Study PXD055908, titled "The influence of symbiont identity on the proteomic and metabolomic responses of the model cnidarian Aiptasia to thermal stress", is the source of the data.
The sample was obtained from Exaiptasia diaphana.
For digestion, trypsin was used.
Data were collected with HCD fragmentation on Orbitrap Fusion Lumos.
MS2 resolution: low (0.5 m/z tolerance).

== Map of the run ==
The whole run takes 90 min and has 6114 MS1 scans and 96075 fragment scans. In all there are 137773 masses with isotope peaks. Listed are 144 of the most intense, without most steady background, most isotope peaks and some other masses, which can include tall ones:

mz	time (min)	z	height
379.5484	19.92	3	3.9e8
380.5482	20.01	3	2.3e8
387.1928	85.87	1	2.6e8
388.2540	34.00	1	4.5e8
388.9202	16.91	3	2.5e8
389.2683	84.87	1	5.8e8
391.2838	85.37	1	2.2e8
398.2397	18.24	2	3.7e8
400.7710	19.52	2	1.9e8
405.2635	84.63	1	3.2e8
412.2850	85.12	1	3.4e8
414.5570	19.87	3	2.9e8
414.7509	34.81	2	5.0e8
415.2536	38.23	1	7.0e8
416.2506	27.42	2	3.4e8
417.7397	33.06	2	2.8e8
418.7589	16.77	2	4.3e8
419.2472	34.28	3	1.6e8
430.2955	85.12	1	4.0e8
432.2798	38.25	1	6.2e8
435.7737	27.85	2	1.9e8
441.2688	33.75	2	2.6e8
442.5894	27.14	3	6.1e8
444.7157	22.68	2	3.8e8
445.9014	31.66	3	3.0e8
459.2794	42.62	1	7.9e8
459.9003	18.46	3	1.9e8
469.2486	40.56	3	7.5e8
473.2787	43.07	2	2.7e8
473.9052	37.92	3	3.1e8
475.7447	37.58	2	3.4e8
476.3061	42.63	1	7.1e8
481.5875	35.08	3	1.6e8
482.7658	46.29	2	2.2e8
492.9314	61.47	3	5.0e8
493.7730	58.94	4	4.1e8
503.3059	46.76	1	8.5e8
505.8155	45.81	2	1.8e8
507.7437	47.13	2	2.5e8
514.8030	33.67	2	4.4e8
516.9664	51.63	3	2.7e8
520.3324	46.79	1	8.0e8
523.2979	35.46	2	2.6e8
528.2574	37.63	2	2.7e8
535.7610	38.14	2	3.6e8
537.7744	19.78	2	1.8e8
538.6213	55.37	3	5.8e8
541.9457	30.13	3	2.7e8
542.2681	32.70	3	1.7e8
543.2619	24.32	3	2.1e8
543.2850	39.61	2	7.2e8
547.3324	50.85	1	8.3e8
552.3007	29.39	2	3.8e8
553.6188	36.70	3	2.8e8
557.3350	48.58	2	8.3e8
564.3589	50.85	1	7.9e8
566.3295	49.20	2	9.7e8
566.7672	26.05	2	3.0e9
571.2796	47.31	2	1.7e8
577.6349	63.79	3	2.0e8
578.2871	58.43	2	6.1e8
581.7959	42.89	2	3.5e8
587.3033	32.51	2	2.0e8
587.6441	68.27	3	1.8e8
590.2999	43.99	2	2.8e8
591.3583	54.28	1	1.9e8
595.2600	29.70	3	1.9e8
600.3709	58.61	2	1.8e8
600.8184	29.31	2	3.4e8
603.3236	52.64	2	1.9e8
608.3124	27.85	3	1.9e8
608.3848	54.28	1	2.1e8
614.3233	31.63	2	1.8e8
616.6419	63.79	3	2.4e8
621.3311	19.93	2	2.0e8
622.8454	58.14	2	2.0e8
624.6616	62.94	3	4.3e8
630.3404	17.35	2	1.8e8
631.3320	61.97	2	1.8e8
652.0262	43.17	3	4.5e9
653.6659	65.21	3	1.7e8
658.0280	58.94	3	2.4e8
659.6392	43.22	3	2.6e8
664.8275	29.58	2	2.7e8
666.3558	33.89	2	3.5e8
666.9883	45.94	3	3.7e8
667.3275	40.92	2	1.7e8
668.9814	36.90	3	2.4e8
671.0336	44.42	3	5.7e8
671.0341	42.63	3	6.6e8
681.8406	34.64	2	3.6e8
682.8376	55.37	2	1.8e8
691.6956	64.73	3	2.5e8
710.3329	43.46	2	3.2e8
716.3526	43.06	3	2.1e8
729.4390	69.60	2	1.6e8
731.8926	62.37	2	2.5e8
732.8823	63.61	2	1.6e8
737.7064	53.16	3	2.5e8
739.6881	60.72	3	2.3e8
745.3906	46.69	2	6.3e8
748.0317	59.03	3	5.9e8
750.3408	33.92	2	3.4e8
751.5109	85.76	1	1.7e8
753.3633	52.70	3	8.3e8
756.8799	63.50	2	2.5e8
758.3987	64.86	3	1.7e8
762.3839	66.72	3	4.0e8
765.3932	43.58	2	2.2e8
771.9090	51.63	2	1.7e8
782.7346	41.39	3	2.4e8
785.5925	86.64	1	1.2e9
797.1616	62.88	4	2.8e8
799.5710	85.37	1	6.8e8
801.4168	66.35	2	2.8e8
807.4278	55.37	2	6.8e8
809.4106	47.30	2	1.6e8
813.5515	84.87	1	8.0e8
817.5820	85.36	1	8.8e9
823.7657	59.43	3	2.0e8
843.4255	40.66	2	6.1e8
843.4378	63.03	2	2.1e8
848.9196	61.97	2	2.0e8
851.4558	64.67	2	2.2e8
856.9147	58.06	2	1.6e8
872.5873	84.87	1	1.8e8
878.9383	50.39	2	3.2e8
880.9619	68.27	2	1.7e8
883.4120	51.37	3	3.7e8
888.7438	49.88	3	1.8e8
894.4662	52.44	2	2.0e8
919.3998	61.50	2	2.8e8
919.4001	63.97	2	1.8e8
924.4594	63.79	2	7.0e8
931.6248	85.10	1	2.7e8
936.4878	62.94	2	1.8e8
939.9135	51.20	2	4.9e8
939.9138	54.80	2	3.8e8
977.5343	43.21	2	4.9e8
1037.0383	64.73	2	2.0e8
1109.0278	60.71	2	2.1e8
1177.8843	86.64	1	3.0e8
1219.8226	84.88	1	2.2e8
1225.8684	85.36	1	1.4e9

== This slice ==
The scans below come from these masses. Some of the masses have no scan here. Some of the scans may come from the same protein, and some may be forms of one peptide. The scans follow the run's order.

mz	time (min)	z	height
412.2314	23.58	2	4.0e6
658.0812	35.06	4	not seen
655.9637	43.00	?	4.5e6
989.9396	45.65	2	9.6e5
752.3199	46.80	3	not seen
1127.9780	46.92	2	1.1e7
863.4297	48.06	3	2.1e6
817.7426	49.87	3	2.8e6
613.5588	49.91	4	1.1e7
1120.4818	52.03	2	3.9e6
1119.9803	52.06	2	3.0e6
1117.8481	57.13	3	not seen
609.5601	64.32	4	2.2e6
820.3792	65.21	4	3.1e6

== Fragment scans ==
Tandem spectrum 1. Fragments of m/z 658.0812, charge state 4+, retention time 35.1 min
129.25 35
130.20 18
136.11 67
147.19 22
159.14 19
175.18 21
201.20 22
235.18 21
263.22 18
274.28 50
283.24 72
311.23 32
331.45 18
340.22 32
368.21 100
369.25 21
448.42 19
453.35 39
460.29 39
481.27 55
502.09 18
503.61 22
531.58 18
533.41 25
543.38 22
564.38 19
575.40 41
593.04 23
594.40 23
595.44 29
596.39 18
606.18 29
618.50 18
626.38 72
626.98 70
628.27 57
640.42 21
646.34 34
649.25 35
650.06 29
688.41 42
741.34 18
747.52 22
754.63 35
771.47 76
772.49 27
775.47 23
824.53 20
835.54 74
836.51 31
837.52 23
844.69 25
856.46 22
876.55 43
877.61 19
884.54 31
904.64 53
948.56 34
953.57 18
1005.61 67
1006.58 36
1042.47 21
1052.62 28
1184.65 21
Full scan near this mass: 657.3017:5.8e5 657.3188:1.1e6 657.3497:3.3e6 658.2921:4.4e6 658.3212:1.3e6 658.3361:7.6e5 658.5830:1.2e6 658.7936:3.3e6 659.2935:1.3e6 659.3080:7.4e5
First choice: [Carbamidomethyl]-HKLESEISEMKQDIEELDSALK, probability 0.30; H[Carbamidomethyl]KLESEISEMKQDIEELDSALK, probability 0.15; HKLESEISEMKQD[Carbamidomethyl]IEELDSALK, probability 0.10; HKLESEISEMKQDIE[Carbamidomethyl]ELDSALK, probability 0.05
Assignments for the first candidate: y1+ +K = 147.19, y3+ +AL = 331.45, y5+ +DS = 533.41, y6+ +L = 646.34, y7+ +E = 775.47, y8+ +E = 904.64, b4++ = 283.24, a8+ = 953.57

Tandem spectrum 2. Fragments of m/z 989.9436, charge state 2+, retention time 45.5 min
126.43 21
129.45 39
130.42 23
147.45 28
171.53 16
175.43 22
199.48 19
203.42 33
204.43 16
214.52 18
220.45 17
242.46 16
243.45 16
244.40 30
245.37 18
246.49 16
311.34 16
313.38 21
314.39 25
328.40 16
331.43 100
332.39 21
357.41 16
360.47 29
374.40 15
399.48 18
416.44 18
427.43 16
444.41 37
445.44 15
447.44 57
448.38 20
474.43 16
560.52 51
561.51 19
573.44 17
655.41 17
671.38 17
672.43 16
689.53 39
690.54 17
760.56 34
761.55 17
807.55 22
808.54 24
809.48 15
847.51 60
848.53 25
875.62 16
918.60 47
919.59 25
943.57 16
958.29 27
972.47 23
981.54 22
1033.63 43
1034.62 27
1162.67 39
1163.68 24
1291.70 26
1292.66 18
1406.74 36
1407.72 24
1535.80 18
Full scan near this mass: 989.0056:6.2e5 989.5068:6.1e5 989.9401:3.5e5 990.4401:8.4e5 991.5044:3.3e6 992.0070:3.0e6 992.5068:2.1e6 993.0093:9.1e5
First choice: SDQLEDEEDASAELSNVK, probability 0.99
Assignments: y3+ +NVK = 360.47, y4+ +S = 447.44, y5+ +L = 560.52, y6+ +E = 689.53, y7+ +A = 760.56, y8+ +S = 847.51, y9+ +A = 918.60, y10+ +D = 1033.63, y11+ +E = 1162.67, y12+ +E = 1291.70, y13+ +D = 1406.74, y14+ +E = 1535.80, b3+ +SDQ = 331.43, b4+ +L = 444.41, b5+ +E = 573.44, b3-H2O+ = 313.38, b3-NH3+ = 314.39, b4-NH3+ = 427.43, b6-NH3+ = 671.38, a4+ = 416.44, b4+ isotope = 445.44, y4+ isotope = 448.38, y5+ isotope = 561.51, y6+ isotope = 690.54, y7+ isotope = 761.55, y8+ isotope = 848.53, y9+ isotope = 919.59, y10+ isotope = 1034.62, y11+ isotope = 1163.68, y12+ isotope = 1292.66, y13+ isotope = 1407.72

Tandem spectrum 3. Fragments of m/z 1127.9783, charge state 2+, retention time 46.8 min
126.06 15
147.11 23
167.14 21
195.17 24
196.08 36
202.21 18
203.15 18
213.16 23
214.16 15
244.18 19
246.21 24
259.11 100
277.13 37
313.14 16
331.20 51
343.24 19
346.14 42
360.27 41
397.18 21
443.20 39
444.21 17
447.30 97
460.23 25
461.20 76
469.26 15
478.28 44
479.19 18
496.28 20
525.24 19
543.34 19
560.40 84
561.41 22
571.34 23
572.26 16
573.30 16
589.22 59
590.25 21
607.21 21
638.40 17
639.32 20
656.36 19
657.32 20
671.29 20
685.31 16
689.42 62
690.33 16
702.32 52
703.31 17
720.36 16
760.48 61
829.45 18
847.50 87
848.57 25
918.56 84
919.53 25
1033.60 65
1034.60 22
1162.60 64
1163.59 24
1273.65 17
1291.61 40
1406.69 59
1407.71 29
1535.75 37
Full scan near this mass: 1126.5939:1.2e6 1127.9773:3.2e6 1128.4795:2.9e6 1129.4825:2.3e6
Against scan 2, this peptide measures about 276.07 Da heavier. Shared peaks include that scan's y7+, y8+, y9+, y10+, y11+, y12+, y13+ and y14+. Moved by the same mass: scan 2's b3+ to 607.21 (b5+ here), b4+ to 720.36 (b6+ here).
First choice: EM[Oxidation]SDQLEDEEDASAELSNVK, probability 0.99
Assignments: y1+ +K = 147.11, y2+ +V = 246.21, y3+ +N = 360.27, y4+ +S = 447.30, y5+ +L = 560.40, y6+ +E = 689.42, y7+ +A = 760.48, y8+ +S = 847.50, y9+ +A = 918.56, y10+ +D = 1033.60, y11+ +E = 1162.60, y12+ +E = 1291.61, y13+ +D = 1406.69, y14+ +E = 1535.75, b2+ +EM[Oxidation] = 277.13, b4+ +SD = 479.19, b5+ +Q = 607.21, b6+ +L = 720.36, y3-NH3+ = 343.24, y5-NH3+ = 543.34, y8-H2O+ = 829.45, y12-H2O+ = 1273.65, b2-H2O+ = 259.11, b3-H2O+ = 346.14, b4-H2O+ = 461.20, b5-H2O+ = 589.22, b6-H2O+ = 702.32, y5+ isotope = 561.41, y6+ isotope = 690.33, y8+ isotope = 848.57, y9+ isotope = 919.53, y10+ isotope = 1034.60, y11+ isotope = 1163.59, y13+ isotope = 1407.71

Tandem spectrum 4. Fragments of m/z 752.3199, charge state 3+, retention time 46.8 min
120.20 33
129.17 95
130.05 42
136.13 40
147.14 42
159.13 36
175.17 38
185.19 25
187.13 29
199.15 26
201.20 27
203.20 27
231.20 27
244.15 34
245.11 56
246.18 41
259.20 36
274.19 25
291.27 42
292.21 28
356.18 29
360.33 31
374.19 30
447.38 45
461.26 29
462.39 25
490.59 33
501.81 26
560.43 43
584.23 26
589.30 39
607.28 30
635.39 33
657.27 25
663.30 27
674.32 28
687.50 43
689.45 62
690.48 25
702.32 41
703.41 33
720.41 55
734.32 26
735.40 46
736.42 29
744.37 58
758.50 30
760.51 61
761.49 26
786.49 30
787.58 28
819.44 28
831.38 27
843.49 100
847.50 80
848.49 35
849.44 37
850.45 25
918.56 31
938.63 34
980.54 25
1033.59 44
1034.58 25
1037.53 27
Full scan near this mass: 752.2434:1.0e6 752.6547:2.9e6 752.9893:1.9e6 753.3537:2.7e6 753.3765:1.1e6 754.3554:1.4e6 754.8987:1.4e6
The same neutral mass as scan 3, at another charge and at about the same time. Recurring here: scan 3's y3+, y4+, y5+, y6+, y7+, y8+, y9+ and y10+.
First choice: EM[Oxidation]SDQLEDEEDASAELSNVK, probability 0.99
Assignments: y1+ +K = 147.14, y3+ +NV = 360.33, y4+ +S = 447.38, y5+ +L = 560.43, y6+ +E = 689.45, y7+ +A = 760.51, y8+ +S = 847.50, y9+ +A = 918.56, y10+ +D = 1033.59, b5+ = 607.28, b6+ +L = 720.41, b7+ +E = 849.44, y1-H2O+ = 129.17, b4-H2O+ = 461.26, b5-H2O+ = 589.30, b6-H2O+ = 702.32, b7-H2O+ = 831.38, y6+ isotope = 690.48, y7+ isotope = 761.49, b7+ isotope = 850.45, y10+ isotope = 1034.58

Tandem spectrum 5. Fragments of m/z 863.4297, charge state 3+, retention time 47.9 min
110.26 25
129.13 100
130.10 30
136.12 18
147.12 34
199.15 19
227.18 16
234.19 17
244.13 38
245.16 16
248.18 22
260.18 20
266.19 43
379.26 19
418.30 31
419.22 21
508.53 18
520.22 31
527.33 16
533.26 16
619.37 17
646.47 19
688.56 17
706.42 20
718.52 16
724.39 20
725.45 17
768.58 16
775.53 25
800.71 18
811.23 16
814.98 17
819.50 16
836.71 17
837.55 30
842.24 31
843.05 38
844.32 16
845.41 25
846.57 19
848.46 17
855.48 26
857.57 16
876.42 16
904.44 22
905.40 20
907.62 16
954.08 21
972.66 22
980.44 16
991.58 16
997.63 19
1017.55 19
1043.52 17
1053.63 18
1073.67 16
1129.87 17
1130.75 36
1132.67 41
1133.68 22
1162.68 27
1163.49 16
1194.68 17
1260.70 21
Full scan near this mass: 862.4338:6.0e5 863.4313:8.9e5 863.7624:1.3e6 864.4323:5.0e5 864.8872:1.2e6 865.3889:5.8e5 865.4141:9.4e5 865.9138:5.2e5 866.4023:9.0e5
First choice: HKLESEISEM[Oxidation]KQDIEELDSALK, probability 0.99
Assignments: y1+ +K = 147.12, y2+ +L = 260.18, y4+ +SA = 418.30, y5+ +D = 533.26, y6+ +L = 646.47, y7+ +E = 775.53, y8+ +E = 904.44, y9+ +I = 1017.55, y10+ +D = 1132.67, y11+ +Q = 1260.70, y13++ +M[Oxidation]K = 768.58, y15++ +SE = 876.42, y17++ +EI = 997.63, b2+ +HK = 266.19, b3+ +L = 379.26, b6+ +ESE = 724.39, b7+ +I = 837.55, b9+ +SE = 1053.63, b9++ = 527.33, b14++ = 843.05, b15++ +E = 907.62, b19++ = 1129.87, y1-H2O+ = 129.13, b2-H2O+ = 248.18, b6-H2O+ = 706.42, b7-H2O+ = 819.50, precursor-H2O+++ = 857.57, y10+ isotope = 1133.68

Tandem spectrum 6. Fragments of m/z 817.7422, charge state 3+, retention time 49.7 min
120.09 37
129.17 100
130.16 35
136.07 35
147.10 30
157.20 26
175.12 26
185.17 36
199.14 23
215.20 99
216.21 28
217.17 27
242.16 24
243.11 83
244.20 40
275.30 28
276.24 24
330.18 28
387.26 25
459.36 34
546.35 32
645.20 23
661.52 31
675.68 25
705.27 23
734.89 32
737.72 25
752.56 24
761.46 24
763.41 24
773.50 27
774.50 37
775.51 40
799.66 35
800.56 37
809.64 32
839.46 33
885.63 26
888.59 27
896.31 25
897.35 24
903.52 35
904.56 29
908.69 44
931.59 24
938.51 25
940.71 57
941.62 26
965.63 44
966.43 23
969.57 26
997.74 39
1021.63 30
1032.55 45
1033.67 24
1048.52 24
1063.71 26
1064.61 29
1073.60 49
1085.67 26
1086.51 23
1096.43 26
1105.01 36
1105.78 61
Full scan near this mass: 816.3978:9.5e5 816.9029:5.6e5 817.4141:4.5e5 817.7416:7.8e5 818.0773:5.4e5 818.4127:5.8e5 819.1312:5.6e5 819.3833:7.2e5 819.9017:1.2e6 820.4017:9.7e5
First choice: LESEISEM[Oxidation]KQDIEELDSALKK, probability 0.99
Assignments: y1+ +K = 147.10, y2+ +K = 275.30, y4+ +AL = 459.36, y5+ +S = 546.35, y6+ +D = 661.52, y7+ +L = 774.50, y8+ +E = 903.52, y9+ +E = 1032.55, y16++ = 940.71, y19++ +SEI = 1105.01, b2+ +LE = 243.11, b3+ +S = 330.18, b14++ = 839.46, y16-H2O++ = 931.59, a2+ = 215.20, y9+ isotope = 1033.67

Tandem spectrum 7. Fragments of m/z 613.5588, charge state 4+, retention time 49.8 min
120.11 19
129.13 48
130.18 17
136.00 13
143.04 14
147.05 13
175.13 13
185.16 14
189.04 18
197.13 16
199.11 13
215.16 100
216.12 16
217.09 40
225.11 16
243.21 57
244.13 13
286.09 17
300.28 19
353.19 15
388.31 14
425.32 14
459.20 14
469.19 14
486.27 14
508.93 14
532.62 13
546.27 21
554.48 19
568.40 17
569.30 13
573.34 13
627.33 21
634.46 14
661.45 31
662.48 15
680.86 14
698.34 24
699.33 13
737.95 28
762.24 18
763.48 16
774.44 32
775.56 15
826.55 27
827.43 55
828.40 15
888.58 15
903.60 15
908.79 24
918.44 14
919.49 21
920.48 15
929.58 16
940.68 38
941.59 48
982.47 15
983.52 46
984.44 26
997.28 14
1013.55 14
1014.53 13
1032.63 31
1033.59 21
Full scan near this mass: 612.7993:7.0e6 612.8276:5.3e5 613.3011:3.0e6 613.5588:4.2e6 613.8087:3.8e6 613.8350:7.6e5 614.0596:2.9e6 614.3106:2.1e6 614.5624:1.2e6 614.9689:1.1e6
The same neutral mass as scan 6, at another charge and at about the same time. Recurring here: that scan's b2+, y1+, y5+, y6+, y7+, y8+, y9+ and y16++.
First choice: LESEISEM[Oxidation]KQDIEELDSALKK, probability 0.99
Assignments: y1+ +K = 147.05, y3+ +LK = 388.31, y5+ +SA = 546.27, y6+ +D = 661.45, y7+ +L = 774.44, y8+ +E = 903.60, y9+ +E = 1032.63, y10++ +I = 573.34, y16++ = 940.68, b2+ +LE = 243.21, b4+ +SE = 459.20, y1-H2O+ = 129.13, a2+ = 215.16, y17++ or b17++ = 997.28, y6+ isotope = 662.48, y7+ isotope = 775.56, y9+ isotope = 1033.59

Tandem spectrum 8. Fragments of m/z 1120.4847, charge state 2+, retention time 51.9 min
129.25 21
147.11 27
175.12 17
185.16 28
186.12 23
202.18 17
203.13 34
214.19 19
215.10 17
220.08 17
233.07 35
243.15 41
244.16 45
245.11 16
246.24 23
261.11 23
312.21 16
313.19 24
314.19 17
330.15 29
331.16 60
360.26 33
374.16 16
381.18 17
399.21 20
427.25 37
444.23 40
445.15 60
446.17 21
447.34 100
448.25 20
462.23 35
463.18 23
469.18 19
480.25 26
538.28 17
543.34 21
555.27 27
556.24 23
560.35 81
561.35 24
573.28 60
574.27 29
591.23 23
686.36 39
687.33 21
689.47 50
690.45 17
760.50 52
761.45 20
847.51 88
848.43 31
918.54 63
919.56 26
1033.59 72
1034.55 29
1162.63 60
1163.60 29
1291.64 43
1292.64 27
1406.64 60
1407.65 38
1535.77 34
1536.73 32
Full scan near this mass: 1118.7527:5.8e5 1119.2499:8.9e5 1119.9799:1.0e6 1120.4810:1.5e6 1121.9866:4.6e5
First choice: EMSDQLEDEEDASAELSNVK with an M+1 precursor, probability 0.99
Assignments: y1+ +K = 147.11, y2+ +V = 246.24, y3+ +N = 360.26, y4+ +S = 447.34, y5+ +L = 560.35, y6+ +E = 689.47, y7+ +A = 760.50, y8+ +S = 847.51, y9+ +A = 918.54, y10+ +D = 1033.59, y11+ +E = 1162.63, y12+ +E = 1291.64, y13+ +D = 1406.64, y14+ +E = 1535.77, b2+ +EM = 261.11, b4+ +SD = 463.18, b5+ +Q = 591.23, y1-H2O+ = 129.25, y5-NH3+ = 543.34, b2-H2O+ = 243.15, b3-H2O+ = 330.15, b4-H2O+ = 445.15, b5-H2O+ = 573.28, b6-H2O+ = 686.36, a2+ = 233.07, b4-H2O+ isotope = 446.17, y4+ isotope = 448.25, y5+ isotope = 561.35, y6+ isotope = 690.45, y7+ isotope = 761.45, y8+ isotope = 848.43, y9+ isotope = 919.56, y10+ isotope = 1034.55, y11+ isotope = 1163.60, y12+ isotope = 1292.64, y13+ isotope = 1407.65, y14+ isotope = 1536.73

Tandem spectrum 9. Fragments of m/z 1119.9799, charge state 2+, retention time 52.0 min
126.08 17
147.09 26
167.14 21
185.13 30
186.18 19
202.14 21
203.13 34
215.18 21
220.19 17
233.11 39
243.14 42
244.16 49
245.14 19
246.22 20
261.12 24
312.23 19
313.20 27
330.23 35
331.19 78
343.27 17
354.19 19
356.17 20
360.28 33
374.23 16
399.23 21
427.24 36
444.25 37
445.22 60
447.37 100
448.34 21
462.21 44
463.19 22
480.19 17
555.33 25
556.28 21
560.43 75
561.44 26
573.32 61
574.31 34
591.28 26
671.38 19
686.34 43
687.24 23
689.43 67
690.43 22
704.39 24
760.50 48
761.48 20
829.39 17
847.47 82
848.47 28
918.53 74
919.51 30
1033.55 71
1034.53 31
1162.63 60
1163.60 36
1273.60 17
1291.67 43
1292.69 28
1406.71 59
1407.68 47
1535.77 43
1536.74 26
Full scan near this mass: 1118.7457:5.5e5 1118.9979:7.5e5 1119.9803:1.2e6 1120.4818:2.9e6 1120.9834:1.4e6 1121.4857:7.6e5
Against scan 4, this peptide measures about 15.99 Da lighter. Shared peaks include that scan's y3+, y4+, y5+, y6+, y7+, y8+, y9+ and y10+. Shifted by that mass: scan 4's b5+ to 591.28, b6+ to 704.39.
First choice: EMSDQLEDEEDASAELSNVK, probability 0.99
Assignments: y1+ +K = 147.09, y2+ +V = 246.22, y3+ +N = 360.28, y4+ +S = 447.37, y5+ +L = 560.43, y6+ +E = 689.43, y7+ +A = 760.50, y8+ +S = 847.47, y9+ +A = 918.53, y10+ +D = 1033.55, y11+ +E = 1162.63, y12+ +E = 1291.67, y13+ +D = 1406.71, y14+ +E = 1535.77, b2+ +EM = 261.12, b4+ +SD = 463.19, b5+ +Q = 591.28, b6+ +L = 704.39, y3-NH3+ = 343.27, y6-H2O+ = 671.38, y12-H2O+ = 1273.60, b2-H2O+ = 243.14, b3-H2O+ = 330.23, b4-H2O+ = 445.22, b6-H2O+ = 686.34, a2+ = 233.11, y4+ isotope = 448.34, y5+ isotope = 561.44, y6+ isotope = 690.43, y7+ isotope = 761.48, y8+ isotope = 848.47, y9+ isotope = 919.51, y10+ isotope = 1034.53, y11+ isotope = 1163.60, y12+ isotope = 1292.69, y13+ isotope = 1407.68, y14+ isotope = 1536.74

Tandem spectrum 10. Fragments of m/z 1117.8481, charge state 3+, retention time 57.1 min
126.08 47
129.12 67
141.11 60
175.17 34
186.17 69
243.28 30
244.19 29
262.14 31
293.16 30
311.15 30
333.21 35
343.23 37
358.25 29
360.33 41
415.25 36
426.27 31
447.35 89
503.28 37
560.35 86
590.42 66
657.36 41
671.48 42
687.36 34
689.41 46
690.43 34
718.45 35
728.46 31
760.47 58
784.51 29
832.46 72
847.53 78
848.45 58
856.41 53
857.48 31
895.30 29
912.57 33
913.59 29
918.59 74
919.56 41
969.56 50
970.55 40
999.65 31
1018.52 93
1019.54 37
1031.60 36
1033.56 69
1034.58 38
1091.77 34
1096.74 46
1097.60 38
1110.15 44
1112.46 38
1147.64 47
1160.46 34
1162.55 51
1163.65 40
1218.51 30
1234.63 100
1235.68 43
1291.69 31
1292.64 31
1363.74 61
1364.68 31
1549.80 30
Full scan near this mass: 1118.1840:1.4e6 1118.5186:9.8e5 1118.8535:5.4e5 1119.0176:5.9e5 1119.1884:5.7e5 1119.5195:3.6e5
First choice: [Carbamidomethyl]-KNDLEAQLKEM[Oxidation]SDQLEDEEDASAELSNVK, probability 0.30; KNDLE[Carbamidomethyl]AQLKEM[Oxidation]SDQLEDEEDASAELSNVK, probability 0.20; KND[Carbamidomethyl]LEAQLKEM[Oxidation]SDQLEDEEDASAELSNVK, probability 0.15
Assignments for the first candidate: y3+ +NVK = 360.33, y4+ +S = 447.35, y5+ +L = 560.35, y6+ +E = 689.41, y7+ +A = 760.47, y8+ +S = 847.53, y9+ +A = 918.59, y10+ +D = 1033.56, y11+ +E = 1162.55, y12+ +E = 1291.69, y27+++ = 1018.52, b1+ +[Carbamidomethyl]-K = 186.17, b3+ +ND = 415.25, b5+ +LE = 657.36, b6+ +A = 728.46, b7+ +Q = 856.41, b8+ +L = 969.56, b11++ +KEM[Oxidation] = 687.36, b19++ = 1160.46, y1-H2O+ = 129.12, b7+ isotope = 857.48, y9+ isotope = 919.56, y10+ isotope = 1034.58, y11+ isotope = 1163.65, y12+ isotope = 1292.64

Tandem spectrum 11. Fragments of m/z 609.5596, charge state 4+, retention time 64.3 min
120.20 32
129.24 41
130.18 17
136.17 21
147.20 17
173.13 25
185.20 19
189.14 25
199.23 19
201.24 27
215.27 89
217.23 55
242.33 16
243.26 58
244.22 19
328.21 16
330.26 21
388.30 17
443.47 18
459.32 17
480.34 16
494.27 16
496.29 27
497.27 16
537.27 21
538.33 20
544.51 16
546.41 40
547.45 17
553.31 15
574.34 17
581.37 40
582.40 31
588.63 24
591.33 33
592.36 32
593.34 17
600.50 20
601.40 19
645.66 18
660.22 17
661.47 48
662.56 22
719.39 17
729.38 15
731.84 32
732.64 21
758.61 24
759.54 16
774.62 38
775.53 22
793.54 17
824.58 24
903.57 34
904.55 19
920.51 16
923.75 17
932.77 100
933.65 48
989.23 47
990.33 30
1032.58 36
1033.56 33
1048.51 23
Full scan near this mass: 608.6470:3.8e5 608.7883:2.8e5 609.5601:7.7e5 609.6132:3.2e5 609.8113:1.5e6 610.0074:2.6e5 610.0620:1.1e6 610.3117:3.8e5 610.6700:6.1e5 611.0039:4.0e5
Against scan 6, this peptide measures about 16.00 Da lighter. Recurring here: scan 6's b2+, b3+, y1+, y5+, y6+, y7+, y8+ and y9+. Moved by the same mass, divided by the ion's charge: scan 6's y16++ to 932.77.
First choice: LESEISEMKQDIEELDSALKK, probability 0.99
Assignments: y1+ +K = 147.20, y3+ +LK = 388.30, y5+ +SA = 546.41, y6+ +D = 661.47, y7+ +L = 774.62, y8+ +E = 903.57, y9+ +E = 1032.58, y14++ = 824.58, y16++ +SE = 932.77, y19+++ +SEI = 731.84, b2+ +LE = 243.26, b3+ +S = 330.26, b10++ = 588.63, y1-H2O+ = 129.24, a2+ = 215.27, b4+ or y4+ = 459.32, y17++ or b17++ = 989.23, y5+ isotope = 547.45, y6+ isotope = 662.56, y7+ isotope = 775.53, y8+ isotope = 904.55

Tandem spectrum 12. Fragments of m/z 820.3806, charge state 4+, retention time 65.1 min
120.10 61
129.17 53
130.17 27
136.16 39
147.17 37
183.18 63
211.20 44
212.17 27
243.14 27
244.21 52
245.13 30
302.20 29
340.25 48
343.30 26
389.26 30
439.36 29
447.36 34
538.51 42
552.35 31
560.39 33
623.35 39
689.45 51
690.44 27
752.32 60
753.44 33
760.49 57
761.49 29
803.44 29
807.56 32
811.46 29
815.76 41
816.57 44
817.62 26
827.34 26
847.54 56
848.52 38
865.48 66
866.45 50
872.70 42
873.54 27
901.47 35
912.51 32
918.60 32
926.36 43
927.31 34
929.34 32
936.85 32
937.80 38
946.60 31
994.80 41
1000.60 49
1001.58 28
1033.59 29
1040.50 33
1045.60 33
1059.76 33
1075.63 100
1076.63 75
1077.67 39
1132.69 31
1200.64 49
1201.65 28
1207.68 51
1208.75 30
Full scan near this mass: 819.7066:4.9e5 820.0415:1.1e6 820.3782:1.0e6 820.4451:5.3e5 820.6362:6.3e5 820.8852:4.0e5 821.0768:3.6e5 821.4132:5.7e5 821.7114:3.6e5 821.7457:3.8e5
Relative to scan 9, the neutral mass is about 1039.55 Da heavier. Shared peaks include scan 9's y1+, y4+, y5+, y6+, y7+, y8+, y9+ and y10+.
First choice: KNDLEAQLKEMSDQLEDEEDASAELSNVK, probability 0.90
Assignments: y1+ +K = 147.17, y4+ +SNV = 447.36, y5+ +L = 560.39, y6+ +E = 689.45, y7+ +A = 760.49, y8+ +S = 847.54, y9+ +A = 918.60, y10+ +D = 1033.59, y17++ = 946.60, b2+ +KN = 243.14, b8+ = 912.51, b9+ +K = 1040.50, b15++ = 872.70, b17++ +ED = 994.80, b21+++ = 811.46, y1-H2O+ = 129.17, y3-NH3+ = 343.30, b16++ or y25+++ = 936.85, y6+ isotope = 690.44, y7+ isotope = 761.49, y8+ isotope = 848.52

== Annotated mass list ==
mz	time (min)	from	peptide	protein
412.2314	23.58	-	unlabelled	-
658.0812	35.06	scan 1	[Carbamidomethyl]-HKLESEISEMKQDIEELDSALK (only a guess)	Myosin heavy chain (A0A913XA98), if the peptide is right
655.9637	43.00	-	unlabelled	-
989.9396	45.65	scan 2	SDQLEDEEDASAELSNVK	Myosin heavy chain (A0A913XA98)
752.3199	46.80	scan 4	EM[Oxidation]SDQLEDEEDASAELSNVK	Myosin heavy chain (A0A913XA98)
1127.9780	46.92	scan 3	EM[Oxidation]SDQLEDEEDASAELSNVK	Myosin heavy chain (A0A913XA98)
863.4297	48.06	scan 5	HKLESEISEM[Oxidation]KQDIEELDSALK	Myosin heavy chain (A0A913XA98)
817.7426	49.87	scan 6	LESEISEM[Oxidation]KQDIEELDSALKK	Myosin heavy chain (A0A913XA98)
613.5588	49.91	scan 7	LESEISEM[Oxidation]KQDIEELDSALKK	Myosin heavy chain (A0A913XA98)
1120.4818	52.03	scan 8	EMSDQLEDEEDASAELSNVK with an M+1 precursor	Myosin heavy chain (A0A913XA98)
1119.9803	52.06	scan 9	EMSDQLEDEEDASAELSNVK	Myosin heavy chain (A0A913XA98)
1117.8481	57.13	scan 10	[Carbamidomethyl]-KNDLEAQLKEM[Oxidation]SDQLEDEEDASAELSNVK (only a guess)	Myosin heavy chain (A0A913XA98), if the peptide is right
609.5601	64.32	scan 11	LESEISEMKQDIEELDSALKK	Myosin heavy chain (A0A913XA98)
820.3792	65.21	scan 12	KNDLEAQLKEMSDQLEDEEDASAELSNVK	Myosin heavy chain (A0A913XA98)

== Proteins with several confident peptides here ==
- Scans 2, 3, 4, 5, 6, 7, 8, 9, 11 and 12: 5 peptides of Myosin heavy chain (A0A913XA98). These scans cover residues 898-949 of its 1944 residues. Scans 1 and 10 may belong here too.